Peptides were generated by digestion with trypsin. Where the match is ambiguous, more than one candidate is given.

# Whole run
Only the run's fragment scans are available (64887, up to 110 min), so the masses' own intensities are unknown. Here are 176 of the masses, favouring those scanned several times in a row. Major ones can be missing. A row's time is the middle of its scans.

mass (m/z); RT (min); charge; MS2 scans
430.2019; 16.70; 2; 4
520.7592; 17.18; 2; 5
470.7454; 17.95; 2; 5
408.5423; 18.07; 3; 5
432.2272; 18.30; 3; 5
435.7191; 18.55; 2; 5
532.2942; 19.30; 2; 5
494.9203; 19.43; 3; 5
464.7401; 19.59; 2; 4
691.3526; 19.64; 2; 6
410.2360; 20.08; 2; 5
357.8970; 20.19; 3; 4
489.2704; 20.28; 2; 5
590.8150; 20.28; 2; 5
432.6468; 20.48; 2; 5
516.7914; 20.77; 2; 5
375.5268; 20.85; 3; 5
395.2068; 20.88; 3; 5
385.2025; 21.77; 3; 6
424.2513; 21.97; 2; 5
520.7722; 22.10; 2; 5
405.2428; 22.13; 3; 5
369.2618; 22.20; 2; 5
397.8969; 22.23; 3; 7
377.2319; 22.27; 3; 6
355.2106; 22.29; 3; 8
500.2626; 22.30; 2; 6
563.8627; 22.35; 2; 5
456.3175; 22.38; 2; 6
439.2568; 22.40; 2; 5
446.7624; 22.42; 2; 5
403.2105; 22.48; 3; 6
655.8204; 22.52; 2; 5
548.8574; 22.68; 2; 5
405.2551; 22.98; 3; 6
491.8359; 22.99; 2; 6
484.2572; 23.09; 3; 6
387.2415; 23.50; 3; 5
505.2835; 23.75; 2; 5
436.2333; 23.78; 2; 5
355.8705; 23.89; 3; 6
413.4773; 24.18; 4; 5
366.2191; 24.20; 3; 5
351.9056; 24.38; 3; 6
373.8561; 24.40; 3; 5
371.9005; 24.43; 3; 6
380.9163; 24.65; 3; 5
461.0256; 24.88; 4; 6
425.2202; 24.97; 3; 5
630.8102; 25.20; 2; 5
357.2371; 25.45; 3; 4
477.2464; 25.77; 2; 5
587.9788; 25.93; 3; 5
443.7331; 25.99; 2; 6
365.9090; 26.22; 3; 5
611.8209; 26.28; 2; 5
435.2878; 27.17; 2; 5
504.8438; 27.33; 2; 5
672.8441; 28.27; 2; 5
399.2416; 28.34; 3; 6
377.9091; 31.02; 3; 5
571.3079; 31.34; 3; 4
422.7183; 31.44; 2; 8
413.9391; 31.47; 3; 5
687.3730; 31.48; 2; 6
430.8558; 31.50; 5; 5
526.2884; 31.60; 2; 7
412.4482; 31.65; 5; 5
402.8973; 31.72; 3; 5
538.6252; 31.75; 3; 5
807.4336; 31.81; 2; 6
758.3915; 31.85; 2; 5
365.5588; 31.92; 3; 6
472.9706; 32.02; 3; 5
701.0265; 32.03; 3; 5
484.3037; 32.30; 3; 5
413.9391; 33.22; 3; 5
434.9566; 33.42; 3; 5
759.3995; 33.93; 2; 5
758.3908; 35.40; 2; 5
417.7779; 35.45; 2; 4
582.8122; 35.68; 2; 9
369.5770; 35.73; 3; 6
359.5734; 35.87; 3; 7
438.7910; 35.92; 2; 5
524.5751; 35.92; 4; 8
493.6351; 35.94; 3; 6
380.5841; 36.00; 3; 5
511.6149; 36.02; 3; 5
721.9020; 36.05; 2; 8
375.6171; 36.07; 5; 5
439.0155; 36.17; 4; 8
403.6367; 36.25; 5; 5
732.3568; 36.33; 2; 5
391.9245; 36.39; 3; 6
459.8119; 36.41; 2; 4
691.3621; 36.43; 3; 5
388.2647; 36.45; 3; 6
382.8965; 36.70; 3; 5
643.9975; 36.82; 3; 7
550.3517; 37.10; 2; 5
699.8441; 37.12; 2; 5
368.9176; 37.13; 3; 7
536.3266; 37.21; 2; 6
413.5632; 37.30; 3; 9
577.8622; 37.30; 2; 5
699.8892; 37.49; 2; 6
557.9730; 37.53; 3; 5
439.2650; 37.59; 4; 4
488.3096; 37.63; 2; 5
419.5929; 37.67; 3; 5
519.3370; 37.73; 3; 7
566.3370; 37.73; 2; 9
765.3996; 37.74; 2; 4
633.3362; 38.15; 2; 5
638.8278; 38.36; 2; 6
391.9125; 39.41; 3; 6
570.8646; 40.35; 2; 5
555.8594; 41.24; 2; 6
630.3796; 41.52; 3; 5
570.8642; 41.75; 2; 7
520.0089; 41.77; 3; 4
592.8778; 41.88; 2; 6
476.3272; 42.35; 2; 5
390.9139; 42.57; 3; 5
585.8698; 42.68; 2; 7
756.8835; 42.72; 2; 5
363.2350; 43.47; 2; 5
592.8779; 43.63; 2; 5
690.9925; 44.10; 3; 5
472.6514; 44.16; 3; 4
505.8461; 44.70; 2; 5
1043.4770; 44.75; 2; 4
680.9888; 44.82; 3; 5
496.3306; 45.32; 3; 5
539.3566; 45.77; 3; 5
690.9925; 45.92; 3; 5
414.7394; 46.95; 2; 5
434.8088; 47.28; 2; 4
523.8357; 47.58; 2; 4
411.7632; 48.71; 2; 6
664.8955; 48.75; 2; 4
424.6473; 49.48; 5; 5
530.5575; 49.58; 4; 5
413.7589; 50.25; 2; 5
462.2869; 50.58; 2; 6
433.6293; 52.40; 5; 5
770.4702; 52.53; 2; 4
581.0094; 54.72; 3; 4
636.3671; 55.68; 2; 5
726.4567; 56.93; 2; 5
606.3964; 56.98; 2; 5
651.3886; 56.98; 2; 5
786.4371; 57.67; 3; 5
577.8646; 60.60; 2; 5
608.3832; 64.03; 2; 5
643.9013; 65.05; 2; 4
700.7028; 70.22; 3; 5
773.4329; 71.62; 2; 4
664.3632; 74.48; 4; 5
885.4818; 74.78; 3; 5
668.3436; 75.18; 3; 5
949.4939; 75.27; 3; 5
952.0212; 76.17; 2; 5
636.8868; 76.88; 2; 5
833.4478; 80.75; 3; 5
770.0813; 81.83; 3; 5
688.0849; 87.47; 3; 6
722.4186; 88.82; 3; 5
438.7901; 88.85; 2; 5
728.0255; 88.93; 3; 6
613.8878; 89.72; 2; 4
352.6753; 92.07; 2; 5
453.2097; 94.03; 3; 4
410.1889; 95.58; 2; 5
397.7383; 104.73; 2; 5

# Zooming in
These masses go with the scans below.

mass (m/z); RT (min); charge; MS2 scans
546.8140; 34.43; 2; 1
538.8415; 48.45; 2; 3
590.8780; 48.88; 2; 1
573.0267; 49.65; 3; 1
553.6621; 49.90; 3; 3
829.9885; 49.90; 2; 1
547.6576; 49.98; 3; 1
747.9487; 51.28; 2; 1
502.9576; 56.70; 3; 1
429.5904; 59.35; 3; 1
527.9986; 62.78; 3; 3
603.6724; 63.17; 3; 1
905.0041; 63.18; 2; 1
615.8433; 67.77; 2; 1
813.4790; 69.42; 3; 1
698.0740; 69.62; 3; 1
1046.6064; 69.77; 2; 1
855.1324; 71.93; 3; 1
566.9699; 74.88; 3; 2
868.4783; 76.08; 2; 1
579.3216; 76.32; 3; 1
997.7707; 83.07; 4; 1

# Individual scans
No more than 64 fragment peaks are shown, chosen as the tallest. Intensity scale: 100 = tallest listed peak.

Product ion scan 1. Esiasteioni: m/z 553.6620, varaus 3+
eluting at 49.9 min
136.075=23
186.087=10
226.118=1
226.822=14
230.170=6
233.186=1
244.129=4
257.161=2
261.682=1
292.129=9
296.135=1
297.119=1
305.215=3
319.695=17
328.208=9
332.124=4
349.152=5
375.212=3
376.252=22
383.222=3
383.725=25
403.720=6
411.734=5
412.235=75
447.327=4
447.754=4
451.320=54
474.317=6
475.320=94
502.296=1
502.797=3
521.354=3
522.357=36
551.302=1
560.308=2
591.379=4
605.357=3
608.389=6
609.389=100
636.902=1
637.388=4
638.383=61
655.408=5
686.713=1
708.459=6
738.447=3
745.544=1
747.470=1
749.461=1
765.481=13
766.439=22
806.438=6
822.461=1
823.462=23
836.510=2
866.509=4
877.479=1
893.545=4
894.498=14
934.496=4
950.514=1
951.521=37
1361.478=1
Call: [+304.2071]-AVYQGAGVSAK[+304.2071] [high, 99%]
Ions assigned:
451.32,y1 +K[+304.2071]
522.36,y2 +A
261.68,y2++
609.39,y3 +S
708.46,y4 +V
765.48,y5 +G
836.51,y6 +A
893.55,y7 +G
376.25,b1 +[+304.2071]-A
475.32,b2 +V
638.38,b3 +Y
766.44,b4 +Q
823.46,b5 +G
894.50,b6 +A
951.52,b7 +G
591.38,y3-H2O
747.47,y5-H2O
502.30,y8-H2O++
806.44,b5-NH3
877.48,b6-NH3
934.50,b7-NH3
447.33,a2
738.45,a4
866.51,a6
186.09,internal-QG
226.12,internal-GVS-H2O
244.13,internal-GVS
292.13,internal-YQ
349.15,internal-YQG
136.08,imm Y
305.22,whole tag

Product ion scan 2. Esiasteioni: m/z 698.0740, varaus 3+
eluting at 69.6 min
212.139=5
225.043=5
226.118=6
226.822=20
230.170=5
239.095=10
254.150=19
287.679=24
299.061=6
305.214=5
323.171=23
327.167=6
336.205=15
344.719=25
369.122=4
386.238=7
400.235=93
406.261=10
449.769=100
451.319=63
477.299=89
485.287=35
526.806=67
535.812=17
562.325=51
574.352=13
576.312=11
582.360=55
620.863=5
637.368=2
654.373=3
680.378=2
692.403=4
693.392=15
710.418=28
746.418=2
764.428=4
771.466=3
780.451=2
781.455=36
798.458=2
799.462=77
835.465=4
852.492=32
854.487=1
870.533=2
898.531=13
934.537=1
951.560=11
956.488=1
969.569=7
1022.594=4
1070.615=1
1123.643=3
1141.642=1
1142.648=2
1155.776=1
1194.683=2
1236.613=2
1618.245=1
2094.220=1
Call: [+304.2071]-TAPPQVATAVAAQMK[+304.2071] [high, 99%]
Ions assigned:
451.32,y1 +K[+304.2071]
582.36,y2 +M
710.42,y3 +Q
781.46,y4 +A
852.49,y5 +A
951.56,y6 +V
1022.59,y7 +A
1123.64,y8 +T
562.33,y8++
1194.68,y9 +A
406.26,b1 +[+304.2071]-T
477.30,b2 +A
574.35,b3 +P
799.46,b5 +PQ
898.53,b6 +V
969.57,b7 +A
1070.62,b8 +T
1141.64,b9 +A
693.39,y3-NH3
764.43,y4-NH3
835.47,y5-NH3
934.54,y6-NH3
771.47,a5
870.53,a6
692.40,prec-NH3+++
226.12,internal-PQ
323.17,internal-PPQ
305.21,whole tag
1142.65,b9 M+1

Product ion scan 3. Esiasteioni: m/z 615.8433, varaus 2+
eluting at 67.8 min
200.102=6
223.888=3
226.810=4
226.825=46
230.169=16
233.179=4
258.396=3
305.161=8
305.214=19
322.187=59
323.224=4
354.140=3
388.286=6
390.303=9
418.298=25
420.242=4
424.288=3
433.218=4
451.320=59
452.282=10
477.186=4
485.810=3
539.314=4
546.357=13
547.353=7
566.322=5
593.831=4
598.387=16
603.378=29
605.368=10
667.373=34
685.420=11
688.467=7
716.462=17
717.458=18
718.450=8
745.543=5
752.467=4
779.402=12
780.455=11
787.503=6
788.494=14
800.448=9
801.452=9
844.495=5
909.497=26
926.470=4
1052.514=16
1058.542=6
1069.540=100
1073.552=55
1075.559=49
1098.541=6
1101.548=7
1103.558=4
Call: [+304.2071]-FGGTIEFR [fairly high, 95%]
Ions assigned:
322.19,y2 +FR
779.40,y7
452.28,b1 +[+304.2071]-F
566.32,b3 +GG
667.37,b4 +T
780.46,b5 +I
909.50,b6 +E
305.16,y2-NH3
433.22,y3-H2O
424.29,a1
305.21,whole tag

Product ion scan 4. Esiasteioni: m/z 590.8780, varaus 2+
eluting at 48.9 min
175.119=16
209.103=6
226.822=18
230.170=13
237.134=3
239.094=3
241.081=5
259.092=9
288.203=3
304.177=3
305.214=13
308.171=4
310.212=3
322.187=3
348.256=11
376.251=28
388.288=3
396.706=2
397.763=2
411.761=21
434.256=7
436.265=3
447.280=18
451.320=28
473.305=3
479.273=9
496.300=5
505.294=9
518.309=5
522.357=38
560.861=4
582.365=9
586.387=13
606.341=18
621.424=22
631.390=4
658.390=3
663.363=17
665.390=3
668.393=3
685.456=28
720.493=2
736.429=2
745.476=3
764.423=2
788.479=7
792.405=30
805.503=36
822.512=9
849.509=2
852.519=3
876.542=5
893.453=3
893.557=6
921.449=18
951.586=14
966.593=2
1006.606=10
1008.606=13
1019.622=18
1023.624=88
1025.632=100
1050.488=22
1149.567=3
Call: [+304.2071]-APIVHALR [high, 99%]
Ions assigned:
175.12,y1 +R
288.20,y2 +L
496.30,y4 +HA
805.50,y7 +PIV
376.25,b1 +[+304.2071]-A
473.31,b2 +P
586.39,b3 +I
685.46,b4 +V
822.51,b5 +H
411.76,b5++
893.56,b6 +A
447.28,b6++
479.27,y4-NH3
788.48,y7-NH3
348.26,a1
582.37,prec-NH3++
308.17,internal-VHA
310.21,internal-PIV
322.19,internal-HAL
518.31,internal-PIVHA
631.39,internal-PIVHAL
305.21,whole tag

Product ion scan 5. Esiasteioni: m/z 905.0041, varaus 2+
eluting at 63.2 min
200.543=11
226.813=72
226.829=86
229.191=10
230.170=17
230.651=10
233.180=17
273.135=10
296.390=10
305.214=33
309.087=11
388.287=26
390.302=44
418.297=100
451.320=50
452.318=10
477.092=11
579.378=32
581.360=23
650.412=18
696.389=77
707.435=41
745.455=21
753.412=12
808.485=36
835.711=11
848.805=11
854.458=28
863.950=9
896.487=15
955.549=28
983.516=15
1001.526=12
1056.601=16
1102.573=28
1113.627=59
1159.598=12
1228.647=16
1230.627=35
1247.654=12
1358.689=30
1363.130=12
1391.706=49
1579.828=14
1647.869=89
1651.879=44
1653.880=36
Call: [+304.2071]-IYDGTFTGAQK[+304.2071] [high, 99%]
Ions assigned:
451.32,y1 +K[+304.2071]
579.38,y2 +Q
650.41,y3 +A
707.44,y4 +G
808.49,y5 +T
955.55,y6 +F
1056.60,y7 +T
1113.63,y8 +G
1228.65,y9 +D
1391.71,y10 +Y
418.30,b1 +[+304.2071]-I
581.36,b2 +Y
696.39,b3 +D
753.41,b4 +G
854.46,b5 +T
1001.53,b6 +F
1102.57,b7 +T
1159.60,b8 +G
1230.63,b9 +A
1358.69,b10 +Q
983.52,b6-H2O
390.30,a1
896.49,prec-NH3++
305.21,whole tag

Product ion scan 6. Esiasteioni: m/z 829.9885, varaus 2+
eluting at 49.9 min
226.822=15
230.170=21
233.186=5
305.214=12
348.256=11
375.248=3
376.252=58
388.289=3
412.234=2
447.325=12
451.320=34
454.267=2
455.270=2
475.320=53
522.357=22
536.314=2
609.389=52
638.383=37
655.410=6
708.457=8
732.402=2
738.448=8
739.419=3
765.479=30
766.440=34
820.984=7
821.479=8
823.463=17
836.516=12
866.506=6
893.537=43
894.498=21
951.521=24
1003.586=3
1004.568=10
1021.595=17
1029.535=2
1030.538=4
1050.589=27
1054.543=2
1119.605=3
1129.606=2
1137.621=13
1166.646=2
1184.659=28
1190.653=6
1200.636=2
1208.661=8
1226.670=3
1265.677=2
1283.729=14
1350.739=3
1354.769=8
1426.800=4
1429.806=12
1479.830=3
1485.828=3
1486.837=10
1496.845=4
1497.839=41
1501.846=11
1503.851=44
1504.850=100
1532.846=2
Same neutral mass as scan 1, at another charge and at about the same time. Shared peaks include that scan's b7, y1, y2, y3, y4, y5, y6 and y7.
Call: [+304.2071]-AVYQGAGVSAK[+304.2071] [high, 99%]
Ions assigned:
451.32,y1 +K[+304.2071]
522.36,y2 +A
609.39,y3 +S
708.46,y4 +V
765.48,y5 +G
836.52,y6 +A
893.54,y7 +G
1021.60,y8 +Q
1184.66,y9 +Y
1283.73,y10 +V
376.25,b1 +[+304.2071]-A
475.32,b2 +V
638.38,b3 +Y
766.44,b4 +Q
823.46,b5 +G
894.50,b6 +A
951.52,b7 +G
1050.59,b8 +V
1137.62,b9 +S
1208.66,b10 +A
1003.59,y8-H2O
1004.57,y8-NH3
1166.65,y9-H2O
1119.61,b9-H2O
1190.65,b10-H2O
348.26,a1
447.33,a2
738.45,a4
866.51,a6
820.98,prec-H2O++
821.48,prec-NH3++
305.21,whole tag

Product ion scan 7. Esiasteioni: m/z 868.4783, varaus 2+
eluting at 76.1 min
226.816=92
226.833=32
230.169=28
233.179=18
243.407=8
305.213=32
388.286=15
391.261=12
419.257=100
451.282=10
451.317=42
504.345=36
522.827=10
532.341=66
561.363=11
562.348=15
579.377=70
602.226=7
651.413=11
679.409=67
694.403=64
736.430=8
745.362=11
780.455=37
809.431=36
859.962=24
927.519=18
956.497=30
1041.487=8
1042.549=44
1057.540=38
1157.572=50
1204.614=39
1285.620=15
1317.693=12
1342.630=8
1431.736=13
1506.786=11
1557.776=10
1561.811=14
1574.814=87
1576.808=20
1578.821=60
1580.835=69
Call: [+304.2071]-NIFTFDDQK[+304.2071] [high, 99%]
Ions assigned:
451.32,y1 +K[+304.2071]
579.38,y2 +Q
694.40,y3 +D
809.43,y4 +D
956.50,y5 +F
1057.54,y6 +T
1204.61,y7 +F
1317.69,y8 +I
419.26,b1 +[+304.2071]-N
532.34,b2 +I
679.41,b3 +F
780.46,b4 +T
927.52,b5 +F
1042.55,b6 +D
1157.57,b7 +D
1285.62,b8 +Q
561.36,y2-H2O
562.35,y2-NH3
391.26,a1
504.35,a2
651.41,a3
859.96,prec-NH3++
305.21,whole tag

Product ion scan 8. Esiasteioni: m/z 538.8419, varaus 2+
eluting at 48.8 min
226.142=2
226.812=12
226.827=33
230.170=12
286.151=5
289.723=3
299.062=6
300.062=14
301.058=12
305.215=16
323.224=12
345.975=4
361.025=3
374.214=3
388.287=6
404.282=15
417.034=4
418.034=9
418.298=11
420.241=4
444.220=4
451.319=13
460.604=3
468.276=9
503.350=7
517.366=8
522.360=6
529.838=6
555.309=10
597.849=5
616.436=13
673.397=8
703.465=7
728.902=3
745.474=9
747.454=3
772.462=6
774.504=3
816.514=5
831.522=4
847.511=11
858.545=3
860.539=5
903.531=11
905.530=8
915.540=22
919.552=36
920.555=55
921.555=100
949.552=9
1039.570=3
Call: [+304.2071]-VVLSAGAR [fairly high, 90%]
Ions assigned:
374.21,y4
673.40,y7 +VLS
404.28,b1 +[+304.2071]-V
503.35,b2 +V
616.44,b3 +L
703.47,b4 +S
774.50,b5 +A
831.52,b6 +G
286.15,y3-NH3
444.22,y5-NH3
529.84,prec-H2O++
305.22,whole tag

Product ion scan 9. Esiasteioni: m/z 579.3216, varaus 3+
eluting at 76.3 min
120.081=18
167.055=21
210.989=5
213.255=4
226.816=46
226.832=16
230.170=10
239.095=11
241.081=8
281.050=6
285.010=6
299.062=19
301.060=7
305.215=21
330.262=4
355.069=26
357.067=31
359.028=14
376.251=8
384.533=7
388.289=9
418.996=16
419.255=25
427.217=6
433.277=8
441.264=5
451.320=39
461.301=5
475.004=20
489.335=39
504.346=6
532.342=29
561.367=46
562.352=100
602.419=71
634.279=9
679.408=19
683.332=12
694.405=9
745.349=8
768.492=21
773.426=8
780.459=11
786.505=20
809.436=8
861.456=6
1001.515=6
Same neutral mass as scan 7, in a different charge state and at about the same time. Shared peaks include that scan's b1, b2, b3, b4, y1, y3 and y4.
Call: [+304.2071]-NIFTFDDQK[+304.2071] [high, 99%]
Ions assigned:
451.32,y1 +K[+304.2071]
694.41,y3 +DQ
809.44,y4 +D
419.26,b1 +[+304.2071]-N
532.34,b2 +I
679.41,b3 +F
780.46,b4 +T
561.37,y2-H2O
562.35,y2-NH3
504.35,a2
120.08,imm F
305.22,whole tag

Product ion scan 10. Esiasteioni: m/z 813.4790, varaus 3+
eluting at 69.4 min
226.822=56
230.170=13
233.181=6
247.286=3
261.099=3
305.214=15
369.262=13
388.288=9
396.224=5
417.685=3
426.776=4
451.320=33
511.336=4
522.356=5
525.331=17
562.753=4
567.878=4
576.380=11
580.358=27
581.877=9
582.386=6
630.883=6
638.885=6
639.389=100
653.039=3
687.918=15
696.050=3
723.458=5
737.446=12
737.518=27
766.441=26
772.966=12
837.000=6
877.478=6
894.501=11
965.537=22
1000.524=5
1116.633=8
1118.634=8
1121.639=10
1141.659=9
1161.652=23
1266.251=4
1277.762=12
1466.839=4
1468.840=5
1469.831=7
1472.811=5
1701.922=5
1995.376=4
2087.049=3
Call: [+304.2071]-K[+304.2071]PTNLDPVAQWEK[+304.2071] [high, 99%]
Ions assigned:
451.32,y1 +K[+304.2071]
580.36,y2 +E
766.44,y3 +W
894.50,y4 +Q
965.54,y5 +A
1161.65,y7 +PV
1701.92,y12
737.52,b1 +[+304.2071]-K[+304.2071]
369.26,b1++
525.33,b4++ +PTN
581.88,b5++ +L
1277.76,b6 +D
639.39,b6++
687.92,b7++ +P
737.45,b8++ +V
772.97,b9++ +A
837.00,b10++ +Q
877.48,y4-NH3
630.88,b6-NH3++
396.22,internal-PVAQ
305.21,whole tag

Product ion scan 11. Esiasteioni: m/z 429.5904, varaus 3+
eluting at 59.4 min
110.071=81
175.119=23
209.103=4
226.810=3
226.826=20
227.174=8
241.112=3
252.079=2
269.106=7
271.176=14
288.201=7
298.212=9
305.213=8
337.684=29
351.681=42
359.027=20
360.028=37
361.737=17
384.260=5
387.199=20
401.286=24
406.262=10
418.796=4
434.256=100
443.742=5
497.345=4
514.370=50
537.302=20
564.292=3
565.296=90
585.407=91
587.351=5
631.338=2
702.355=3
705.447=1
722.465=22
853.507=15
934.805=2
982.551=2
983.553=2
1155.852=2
Call: [+304.2071]-EMHALLLR [high, 99%]
Ions assigned:
175.12,y1 +R
288.20,y2 +L
401.29,y3 +L
514.37,y4 +L
585.41,y5 +A
722.47,y6 +H
361.74,y6++
853.51,y7 +M
434.26,b1 +[+304.2071]-E
565.30,b2 +M
702.36,b3 +H
351.68,b3++
387.20,b4++ +A
443.74,b5++ +L
271.18,y2-NH3
384.26,y3-NH3
497.35,y4-NH3
406.26,a1
537.30,a2
209.10,internal-HA
227.17,internal-LL
241.11,internal-MH-CO
269.11,internal-MH
298.21,internal-ALL
110.07,imm H
305.21,whole tag

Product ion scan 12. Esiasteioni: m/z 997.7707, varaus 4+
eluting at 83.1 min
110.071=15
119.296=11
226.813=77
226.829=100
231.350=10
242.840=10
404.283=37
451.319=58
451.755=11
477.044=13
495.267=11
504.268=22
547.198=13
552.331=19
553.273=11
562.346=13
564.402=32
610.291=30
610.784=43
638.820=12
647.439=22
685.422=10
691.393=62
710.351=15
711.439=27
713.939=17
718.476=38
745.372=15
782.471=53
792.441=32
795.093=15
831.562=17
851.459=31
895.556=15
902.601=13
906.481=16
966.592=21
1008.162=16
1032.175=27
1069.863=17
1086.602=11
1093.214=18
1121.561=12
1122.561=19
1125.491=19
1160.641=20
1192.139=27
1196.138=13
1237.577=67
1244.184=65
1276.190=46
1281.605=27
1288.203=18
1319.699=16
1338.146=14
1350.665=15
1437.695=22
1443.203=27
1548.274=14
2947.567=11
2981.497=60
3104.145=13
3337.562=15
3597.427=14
Call: [+304.2071]-VTGETNTDDLSPAPDAW[+31.9898]SRPDIPLHALAM[+15.9949]LK[+304.2071] [medium, 80%] / other [very low, 20%]
Ions assigned:
451.32,y1 +K[+304.2071]
564.40,y2 +L
711.44,y3 +M[+15.9949]
782.47,y4 +A
895.56,y5 +L
966.59,y6 +A
552.33,y7++ +H
713.94,y10++ +IPL
1192.14,y18++
795.09,y18+++
1276.19,y20++ +PA
1319.70,y21++ +S
2981.50,y24 +DDL
404.28,b1 +[+304.2071]-V
562.35,b3 +TG
691.39,b4 +E
792.44,b5 +T
906.48,b6 +N
1122.56,b8 +TD
1237.58,b9 +D
1350.67,b10 +L
1437.70,b11 +S
1281.61,b21++
1338.15,b22++ +I
1443.20,b24++ +PL
1008.16,b25+++ +H
1093.21,b28+++ +ALA
647.44,y3-CH4SO
718.48,y4-CH4SO
831.56,y5-CH4SO
902.60,y6-CH4SO
1244.18,y20-CH4SO++
110.07,imm H

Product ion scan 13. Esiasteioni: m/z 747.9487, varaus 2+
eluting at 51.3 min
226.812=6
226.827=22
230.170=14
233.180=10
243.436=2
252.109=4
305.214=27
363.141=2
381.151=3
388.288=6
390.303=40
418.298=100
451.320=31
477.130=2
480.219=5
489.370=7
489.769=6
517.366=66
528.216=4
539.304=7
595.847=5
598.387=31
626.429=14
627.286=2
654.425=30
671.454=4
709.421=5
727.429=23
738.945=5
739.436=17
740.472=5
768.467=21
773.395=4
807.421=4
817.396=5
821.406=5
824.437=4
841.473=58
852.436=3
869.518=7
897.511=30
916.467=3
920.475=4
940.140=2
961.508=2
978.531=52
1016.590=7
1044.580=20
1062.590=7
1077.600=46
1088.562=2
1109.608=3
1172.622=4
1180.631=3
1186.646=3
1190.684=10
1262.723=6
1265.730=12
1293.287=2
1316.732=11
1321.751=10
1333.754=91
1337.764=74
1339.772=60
Call: [+304.2071]-IVHNEFK[+304.2071] [high, 99%]
Ions assigned:
451.32,y1 +K[+304.2071]
598.39,y2 +F
727.43,y3 +E
841.47,y4 +N
978.53,y5 +H
489.77,y5++
1077.60,y6 +V
539.30,y6++
418.30,b1 +[+304.2071]-I
517.37,b2 +V
654.43,b3 +H
768.47,b4 +N
897.51,b5 +E
1044.58,b6 +F
709.42,y3-H2O
961.51,y5-NH3
390.30,a1
489.37,a2
626.43,a3
740.47,a4
869.52,a5
1016.59,a6
738.95,prec-H2O++
739.44,prec-NH3++
252.11,internal-HN
363.14,internal-HNE-H2O
381.15,internal-HNE
480.22,internal-VHNE
528.22,internal-HNEF
305.21,whole tag

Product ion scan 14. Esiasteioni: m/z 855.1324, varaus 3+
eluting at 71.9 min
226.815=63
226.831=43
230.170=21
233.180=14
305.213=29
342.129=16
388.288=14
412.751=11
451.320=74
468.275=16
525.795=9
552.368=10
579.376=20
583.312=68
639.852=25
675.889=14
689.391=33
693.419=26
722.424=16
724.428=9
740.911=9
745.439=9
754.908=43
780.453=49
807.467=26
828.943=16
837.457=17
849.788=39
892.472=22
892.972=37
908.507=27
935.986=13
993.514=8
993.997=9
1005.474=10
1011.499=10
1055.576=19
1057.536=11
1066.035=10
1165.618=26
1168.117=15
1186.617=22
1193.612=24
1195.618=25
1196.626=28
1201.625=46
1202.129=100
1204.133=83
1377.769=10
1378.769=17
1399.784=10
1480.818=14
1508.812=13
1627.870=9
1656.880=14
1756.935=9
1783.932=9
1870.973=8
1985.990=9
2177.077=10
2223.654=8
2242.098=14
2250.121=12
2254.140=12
Call: [+304.2071]-YVTRPEDLVMFQSNQK[+304.2071] [high, 99%]
Ions assigned:
451.32,y1 +K[+304.2071]
579.38,y2 +Q
693.42,y3 +N
780.45,y4 +S
908.51,y5 +Q
1055.58,y6 +F
1186.62,y7 +M
468.28,b1 +[+304.2071]-Y
412.75,b4++ +VTR
525.80,b6++ +PE
1165.62,b7 +D
583.31,b7++
639.85,b8++ +L
1377.77,b9 +V
689.39,b9++
1508.81,b10 +M
754.91,b10++
1783.93,b12 +FQ
892.47,b12++
1870.97,b13 +S
935.99,b13++
807.47,b4-NH3
1480.82,a10
342.13,internal-PED
305.21,whole tag
892.97,b12++ M+1

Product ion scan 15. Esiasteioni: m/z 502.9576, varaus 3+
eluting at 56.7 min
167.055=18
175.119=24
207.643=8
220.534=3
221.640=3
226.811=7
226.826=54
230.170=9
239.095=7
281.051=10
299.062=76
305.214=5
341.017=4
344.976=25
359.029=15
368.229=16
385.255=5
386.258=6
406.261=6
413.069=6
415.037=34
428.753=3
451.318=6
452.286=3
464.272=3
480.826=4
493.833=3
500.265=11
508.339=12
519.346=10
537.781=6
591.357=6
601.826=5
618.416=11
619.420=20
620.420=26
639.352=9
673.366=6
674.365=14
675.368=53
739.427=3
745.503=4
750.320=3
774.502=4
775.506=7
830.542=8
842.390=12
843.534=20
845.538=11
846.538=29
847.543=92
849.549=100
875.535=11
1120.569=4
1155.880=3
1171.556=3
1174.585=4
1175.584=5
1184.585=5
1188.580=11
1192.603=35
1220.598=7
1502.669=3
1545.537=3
Call: no confident match

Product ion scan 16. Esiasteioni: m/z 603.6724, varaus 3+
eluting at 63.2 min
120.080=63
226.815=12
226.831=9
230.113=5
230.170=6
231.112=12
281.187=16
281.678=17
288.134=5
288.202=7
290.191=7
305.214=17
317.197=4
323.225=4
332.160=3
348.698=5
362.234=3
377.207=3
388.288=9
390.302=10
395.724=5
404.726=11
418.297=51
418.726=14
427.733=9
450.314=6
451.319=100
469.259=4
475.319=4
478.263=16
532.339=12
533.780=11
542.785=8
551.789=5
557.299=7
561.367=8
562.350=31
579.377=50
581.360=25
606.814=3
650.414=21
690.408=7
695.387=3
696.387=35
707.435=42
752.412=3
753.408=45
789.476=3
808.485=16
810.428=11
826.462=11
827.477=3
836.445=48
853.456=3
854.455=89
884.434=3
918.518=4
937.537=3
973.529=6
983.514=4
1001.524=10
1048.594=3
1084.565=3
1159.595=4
The same neutral mass as scan 5, in a different charge state and at about the same time. The peaks in common include that scan's b5, b6, b8, y1, y2, y3, y4 and y5.
Call: [+304.2071]-IYDGTFTGAQK[+304.2071] [high, 99%]
Ions assigned:
451.32,y1 +K[+304.2071]
579.38,y2 +Q
290.19,y2++
650.41,y3 +A
707.44,y4 +G
808.49,y5 +T
418.30,b1 +[+304.2071]-I
581.36,b2 +Y
696.39,b3 +D
753.41,b4 +G
854.46,b5 +T
1001.52,b6 +F
1159.60,b8 +TG
561.37,y2-H2O
562.35,y2-NH3
281.68,y2-NH3++
317.20,y3-NH3++
690.41,y4-NH3
937.54,y6-H2O
836.45,b5-H2O
983.51,b6-H2O
1084.57,b7-H2O
390.30,a1
826.46,a5
973.53,a6
230.11,internal-TGA
120.08,imm F
305.21,whole tag

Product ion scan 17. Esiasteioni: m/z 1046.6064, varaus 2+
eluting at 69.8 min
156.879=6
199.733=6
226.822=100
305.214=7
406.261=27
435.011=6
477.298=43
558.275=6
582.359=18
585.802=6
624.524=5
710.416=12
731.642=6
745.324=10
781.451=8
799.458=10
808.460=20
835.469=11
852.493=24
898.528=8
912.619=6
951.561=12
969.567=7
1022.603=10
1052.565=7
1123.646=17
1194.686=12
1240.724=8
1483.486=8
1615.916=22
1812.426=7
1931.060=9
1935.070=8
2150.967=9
The same neutral mass as scan 2, at another charge and at about the same time. Shared peaks include that scan's y2, y3, y4, y5, y6, y7, y8 and y9.
Call: [+304.2071]-TAPPQVATAVAAQMK[+304.2071] [high, 99%]
Ions assigned:
582.36,y2 +MK[+304.2071]
710.42,y3 +Q
781.45,y4 +A
852.49,y5 +A
951.56,y6 +V
1022.60,y7 +A
1123.65,y8 +T
1194.69,y9 +A
1615.92,y13
808.46,y13++
406.26,b1 +[+304.2071]-T
477.30,b2 +A
799.46,b5 +PPQ
898.53,b6 +V
969.57,b7 +A
1240.72,b10 +TAV
835.47,y5-NH3
305.21,whole tag

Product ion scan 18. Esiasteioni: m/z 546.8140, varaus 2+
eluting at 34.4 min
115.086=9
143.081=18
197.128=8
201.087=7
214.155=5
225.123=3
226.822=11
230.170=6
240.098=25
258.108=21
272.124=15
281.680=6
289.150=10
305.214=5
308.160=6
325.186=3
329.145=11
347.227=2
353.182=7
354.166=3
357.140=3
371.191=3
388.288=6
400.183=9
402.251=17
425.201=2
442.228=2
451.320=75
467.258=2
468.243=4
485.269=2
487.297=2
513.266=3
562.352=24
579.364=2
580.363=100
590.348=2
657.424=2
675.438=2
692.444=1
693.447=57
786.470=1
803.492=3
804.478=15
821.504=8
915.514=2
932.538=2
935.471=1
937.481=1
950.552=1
Call: AAEQLEK[+304.2071] [high, 98%]
Ions assigned:
451.32,y1 +K[+304.2071]
580.36,y2 +E
693.45,y3 +L
821.50,y4 +Q
950.55,y5 +E
143.08,b2 +AA
272.12,b3 +E
400.18,b4 +Q
513.27,b5 +L
562.35,y2-H2O
675.44,y3-H2O
803.49,y4-H2O
804.48,y4-NH3
402.25,y4-H2O++
932.54,y5-H2O
115.09,a2
485.27,a5
201.09,internal-AE
240.10,internal-EQ-H2O
258.11,internal-EQ
329.15,internal-AEQ
353.18,internal-EQL-H2O
371.19,internal-EQL
442.23,internal-AEQL
305.21,whole tag

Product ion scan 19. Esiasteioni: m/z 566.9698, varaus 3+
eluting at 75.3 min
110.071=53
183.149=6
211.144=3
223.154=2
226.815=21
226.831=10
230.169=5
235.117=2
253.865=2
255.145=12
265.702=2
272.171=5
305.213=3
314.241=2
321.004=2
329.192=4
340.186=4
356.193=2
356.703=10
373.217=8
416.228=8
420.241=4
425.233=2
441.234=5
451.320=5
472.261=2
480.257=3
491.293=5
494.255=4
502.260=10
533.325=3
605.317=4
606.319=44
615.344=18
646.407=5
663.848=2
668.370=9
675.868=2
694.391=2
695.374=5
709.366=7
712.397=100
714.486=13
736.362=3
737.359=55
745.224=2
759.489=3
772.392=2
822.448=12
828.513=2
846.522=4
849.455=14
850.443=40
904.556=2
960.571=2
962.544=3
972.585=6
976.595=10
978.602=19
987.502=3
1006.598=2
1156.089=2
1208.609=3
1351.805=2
Call: [+304.2071]-WN[+0.9840]MLHPLETPR [high, 99%]
Ions assigned:
272.17,y2 +PR
373.22,y3 +T
502.26,y4 +E
615.34,y5 +L
712.40,y6 +P
356.70,y6++
849.46,y7 +H
425.23,y7++
962.54,y8 +L
1208.61,y10 +N[+0.9840]M
491.29,b1 +[+304.2071]-W
606.32,b2 +N[+0.9840]
737.36,b3 +M
850.44,b4 +L
987.50,b5 +H
494.26,b5++
663.85,b8++ +PLE
255.15,y2-NH3
356.19,y3-NH3
694.39,y6-H2O
695.37,y6-NH3
416.23,y7-H2O++
709.37,a3
822.45,a4
183.15,internal-PL-CO
211.14,internal-PL
235.12,internal-HP
340.19,internal-PLE
441.23,internal-PLET
110.07,imm H
305.21,whole tag

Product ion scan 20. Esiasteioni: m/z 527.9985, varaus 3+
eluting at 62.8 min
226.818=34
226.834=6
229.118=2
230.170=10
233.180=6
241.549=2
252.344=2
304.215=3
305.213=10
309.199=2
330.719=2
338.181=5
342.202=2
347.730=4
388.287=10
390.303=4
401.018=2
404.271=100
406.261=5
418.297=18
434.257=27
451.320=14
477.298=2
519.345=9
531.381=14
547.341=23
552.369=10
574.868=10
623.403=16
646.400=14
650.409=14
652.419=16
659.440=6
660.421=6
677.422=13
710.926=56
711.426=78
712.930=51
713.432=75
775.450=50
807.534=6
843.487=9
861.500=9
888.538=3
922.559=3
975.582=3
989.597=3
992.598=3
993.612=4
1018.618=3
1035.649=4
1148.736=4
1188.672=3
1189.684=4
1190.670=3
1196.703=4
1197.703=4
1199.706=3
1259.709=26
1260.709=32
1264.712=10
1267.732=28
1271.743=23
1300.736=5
Call: [+304.2071]-EILDLSK[+304.2071]R [low, 60%] / [+304.2071]-EIIDLSK[+304.2071]R [very low, 35%]
These differ only by I and L, which have the same mass.
Ions assigned, taking the likeliest candidate:
304.22,y2++ +K[+304.2071]R
347.73,y3++ +S
807.53,y4 +L
404.27,y4++
922.56,y5 +D
1035.65,y6 +L
1148.74,y7 +I
574.87,y7++
434.26,b1 +[+304.2071]-E
547.34,b2 +I
660.42,b3 +L
775.45,b4 +D
888.54,b5 +L
975.58,b6 +S
677.42,y3-NH3
1018.62,y6-NH3
406.26,a1
519.35,a2
342.20,internal-ILD
305.21,whole tag

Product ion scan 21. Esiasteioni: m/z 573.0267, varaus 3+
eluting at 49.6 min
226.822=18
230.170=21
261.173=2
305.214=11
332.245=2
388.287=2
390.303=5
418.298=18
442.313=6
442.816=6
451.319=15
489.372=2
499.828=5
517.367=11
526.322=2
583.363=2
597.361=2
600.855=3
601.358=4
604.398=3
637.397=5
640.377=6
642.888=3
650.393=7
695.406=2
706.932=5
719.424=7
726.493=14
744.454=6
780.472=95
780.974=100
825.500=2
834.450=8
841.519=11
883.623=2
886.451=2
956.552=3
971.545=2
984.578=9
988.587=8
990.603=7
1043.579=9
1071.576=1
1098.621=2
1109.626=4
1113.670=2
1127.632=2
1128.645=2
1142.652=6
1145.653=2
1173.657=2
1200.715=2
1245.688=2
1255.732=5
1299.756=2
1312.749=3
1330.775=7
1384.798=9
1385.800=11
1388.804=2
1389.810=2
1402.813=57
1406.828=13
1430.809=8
Call: [+304.2071]-LVSDDK[+304.2071]K[+304.2071] [high, 99%]
Ions assigned:
451.32,y1 +K[+304.2071]
883.62,y2 +K[+304.2071]
442.31,y2++
499.83,y3++ +D
1113.67,y4 +D
1200.72,y5 +S
600.86,y5++
650.39,y6++ +V
418.30,b1 +[+304.2071]-L
517.37,b2 +V
604.40,b3 +S
719.42,b4 +D
834.45,b5 +D
390.30,a1
489.37,a2
305.21,whole tag
442.82,y2++ M+1
601.36,y5++ M+1

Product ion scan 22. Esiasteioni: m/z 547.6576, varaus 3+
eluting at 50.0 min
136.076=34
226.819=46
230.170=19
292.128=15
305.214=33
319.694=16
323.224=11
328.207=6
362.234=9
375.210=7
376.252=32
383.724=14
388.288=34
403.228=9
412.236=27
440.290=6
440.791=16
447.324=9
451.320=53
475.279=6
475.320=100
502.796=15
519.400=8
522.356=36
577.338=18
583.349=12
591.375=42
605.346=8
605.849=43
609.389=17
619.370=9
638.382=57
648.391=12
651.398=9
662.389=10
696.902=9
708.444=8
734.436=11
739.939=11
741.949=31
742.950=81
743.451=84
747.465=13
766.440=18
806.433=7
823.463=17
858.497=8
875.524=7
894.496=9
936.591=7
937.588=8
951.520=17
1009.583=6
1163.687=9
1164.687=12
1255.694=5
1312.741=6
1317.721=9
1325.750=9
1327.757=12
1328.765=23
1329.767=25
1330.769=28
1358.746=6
Compared with scan 6, the neutral mass is about 18.01 Da lighter. Shared peaks include scan 6's b2, b3, b4, b5, b6, b7, y1 and y2. Shifted by that mass: scan 6's y3 to 591.38, y5 to 747.47, y7 to 875.52.
Call: [+304.2071]-AVYQGAGVS[-18.0106]AK[+304.2071] [fairly high, 90%]
Ions assigned:
451.32,y1 +K[+304.2071]
522.36,y2 +A
591.38,y3 +S[-18.0106]
747.47,y5 +GV
875.52,y7 +GA
376.25,b1 +[+304.2071]-A
475.32,b2 +V
638.38,b3 +Y
766.44,b4 +Q
823.46,b5 +G
894.50,b6 +A
951.52,b7 +G
858.50,y7-NH3
806.43,b5-NH3
447.32,a2
136.08,imm Y
305.21,whole tag

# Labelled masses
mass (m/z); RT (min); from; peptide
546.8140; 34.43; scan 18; AAEQLEK[+304.2071]
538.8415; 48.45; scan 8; [+304.2071]-VVLSAGAR
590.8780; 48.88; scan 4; [+304.2071]-APIVHALR
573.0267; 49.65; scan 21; [+304.2071]-LVSDDK[+304.2071]K[+304.2071]
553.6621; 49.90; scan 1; [+304.2071]-AVYQGAGVSAK[+304.2071]
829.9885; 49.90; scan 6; [+304.2071]-AVYQGAGVSAK[+304.2071]
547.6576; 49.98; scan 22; [+304.2071]-AVYQGAGVS[-18.0106]AK[+304.2071]
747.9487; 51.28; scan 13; [+304.2071]-IVHNEFK[+304.2071]
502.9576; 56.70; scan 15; unassigned
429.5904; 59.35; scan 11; [+304.2071]-EMHALLLR
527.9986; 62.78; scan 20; [+304.2071]-EILDLSK[+304.2071]R (I or L uncertain)
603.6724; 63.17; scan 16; [+304.2071]-IYDGTFTGAQK[+304.2071]
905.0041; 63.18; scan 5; [+304.2071]-IYDGTFTGAQK[+304.2071]
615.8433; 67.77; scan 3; [+304.2071]-FGGTIEFR
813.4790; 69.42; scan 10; [+304.2071]-K[+304.2071]PTNLDPVAQWEK[+304.2071]
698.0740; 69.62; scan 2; [+304.2071]-TAPPQVATAVAAQMK[+304.2071]
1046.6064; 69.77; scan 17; [+304.2071]-TAPPQVATAVAAQMK[+304.2071]
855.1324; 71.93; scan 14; [+304.2071]-YVTRPEDLVMFQSNQK[+304.2071]
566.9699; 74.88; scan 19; [+304.2071]-WN[+0.9840]MLHPLETPR
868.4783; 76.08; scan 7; [+304.2071]-NIFTFDDQK[+304.2071]
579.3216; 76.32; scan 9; [+304.2071]-NIFTFDDQK[+304.2071]
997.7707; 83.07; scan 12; [+304.2071]-VTGETNTDDLSPAPDAW[+31.9898]SRPDIPLHALAM[+15.9949]LK[+304.2071] (uncertain)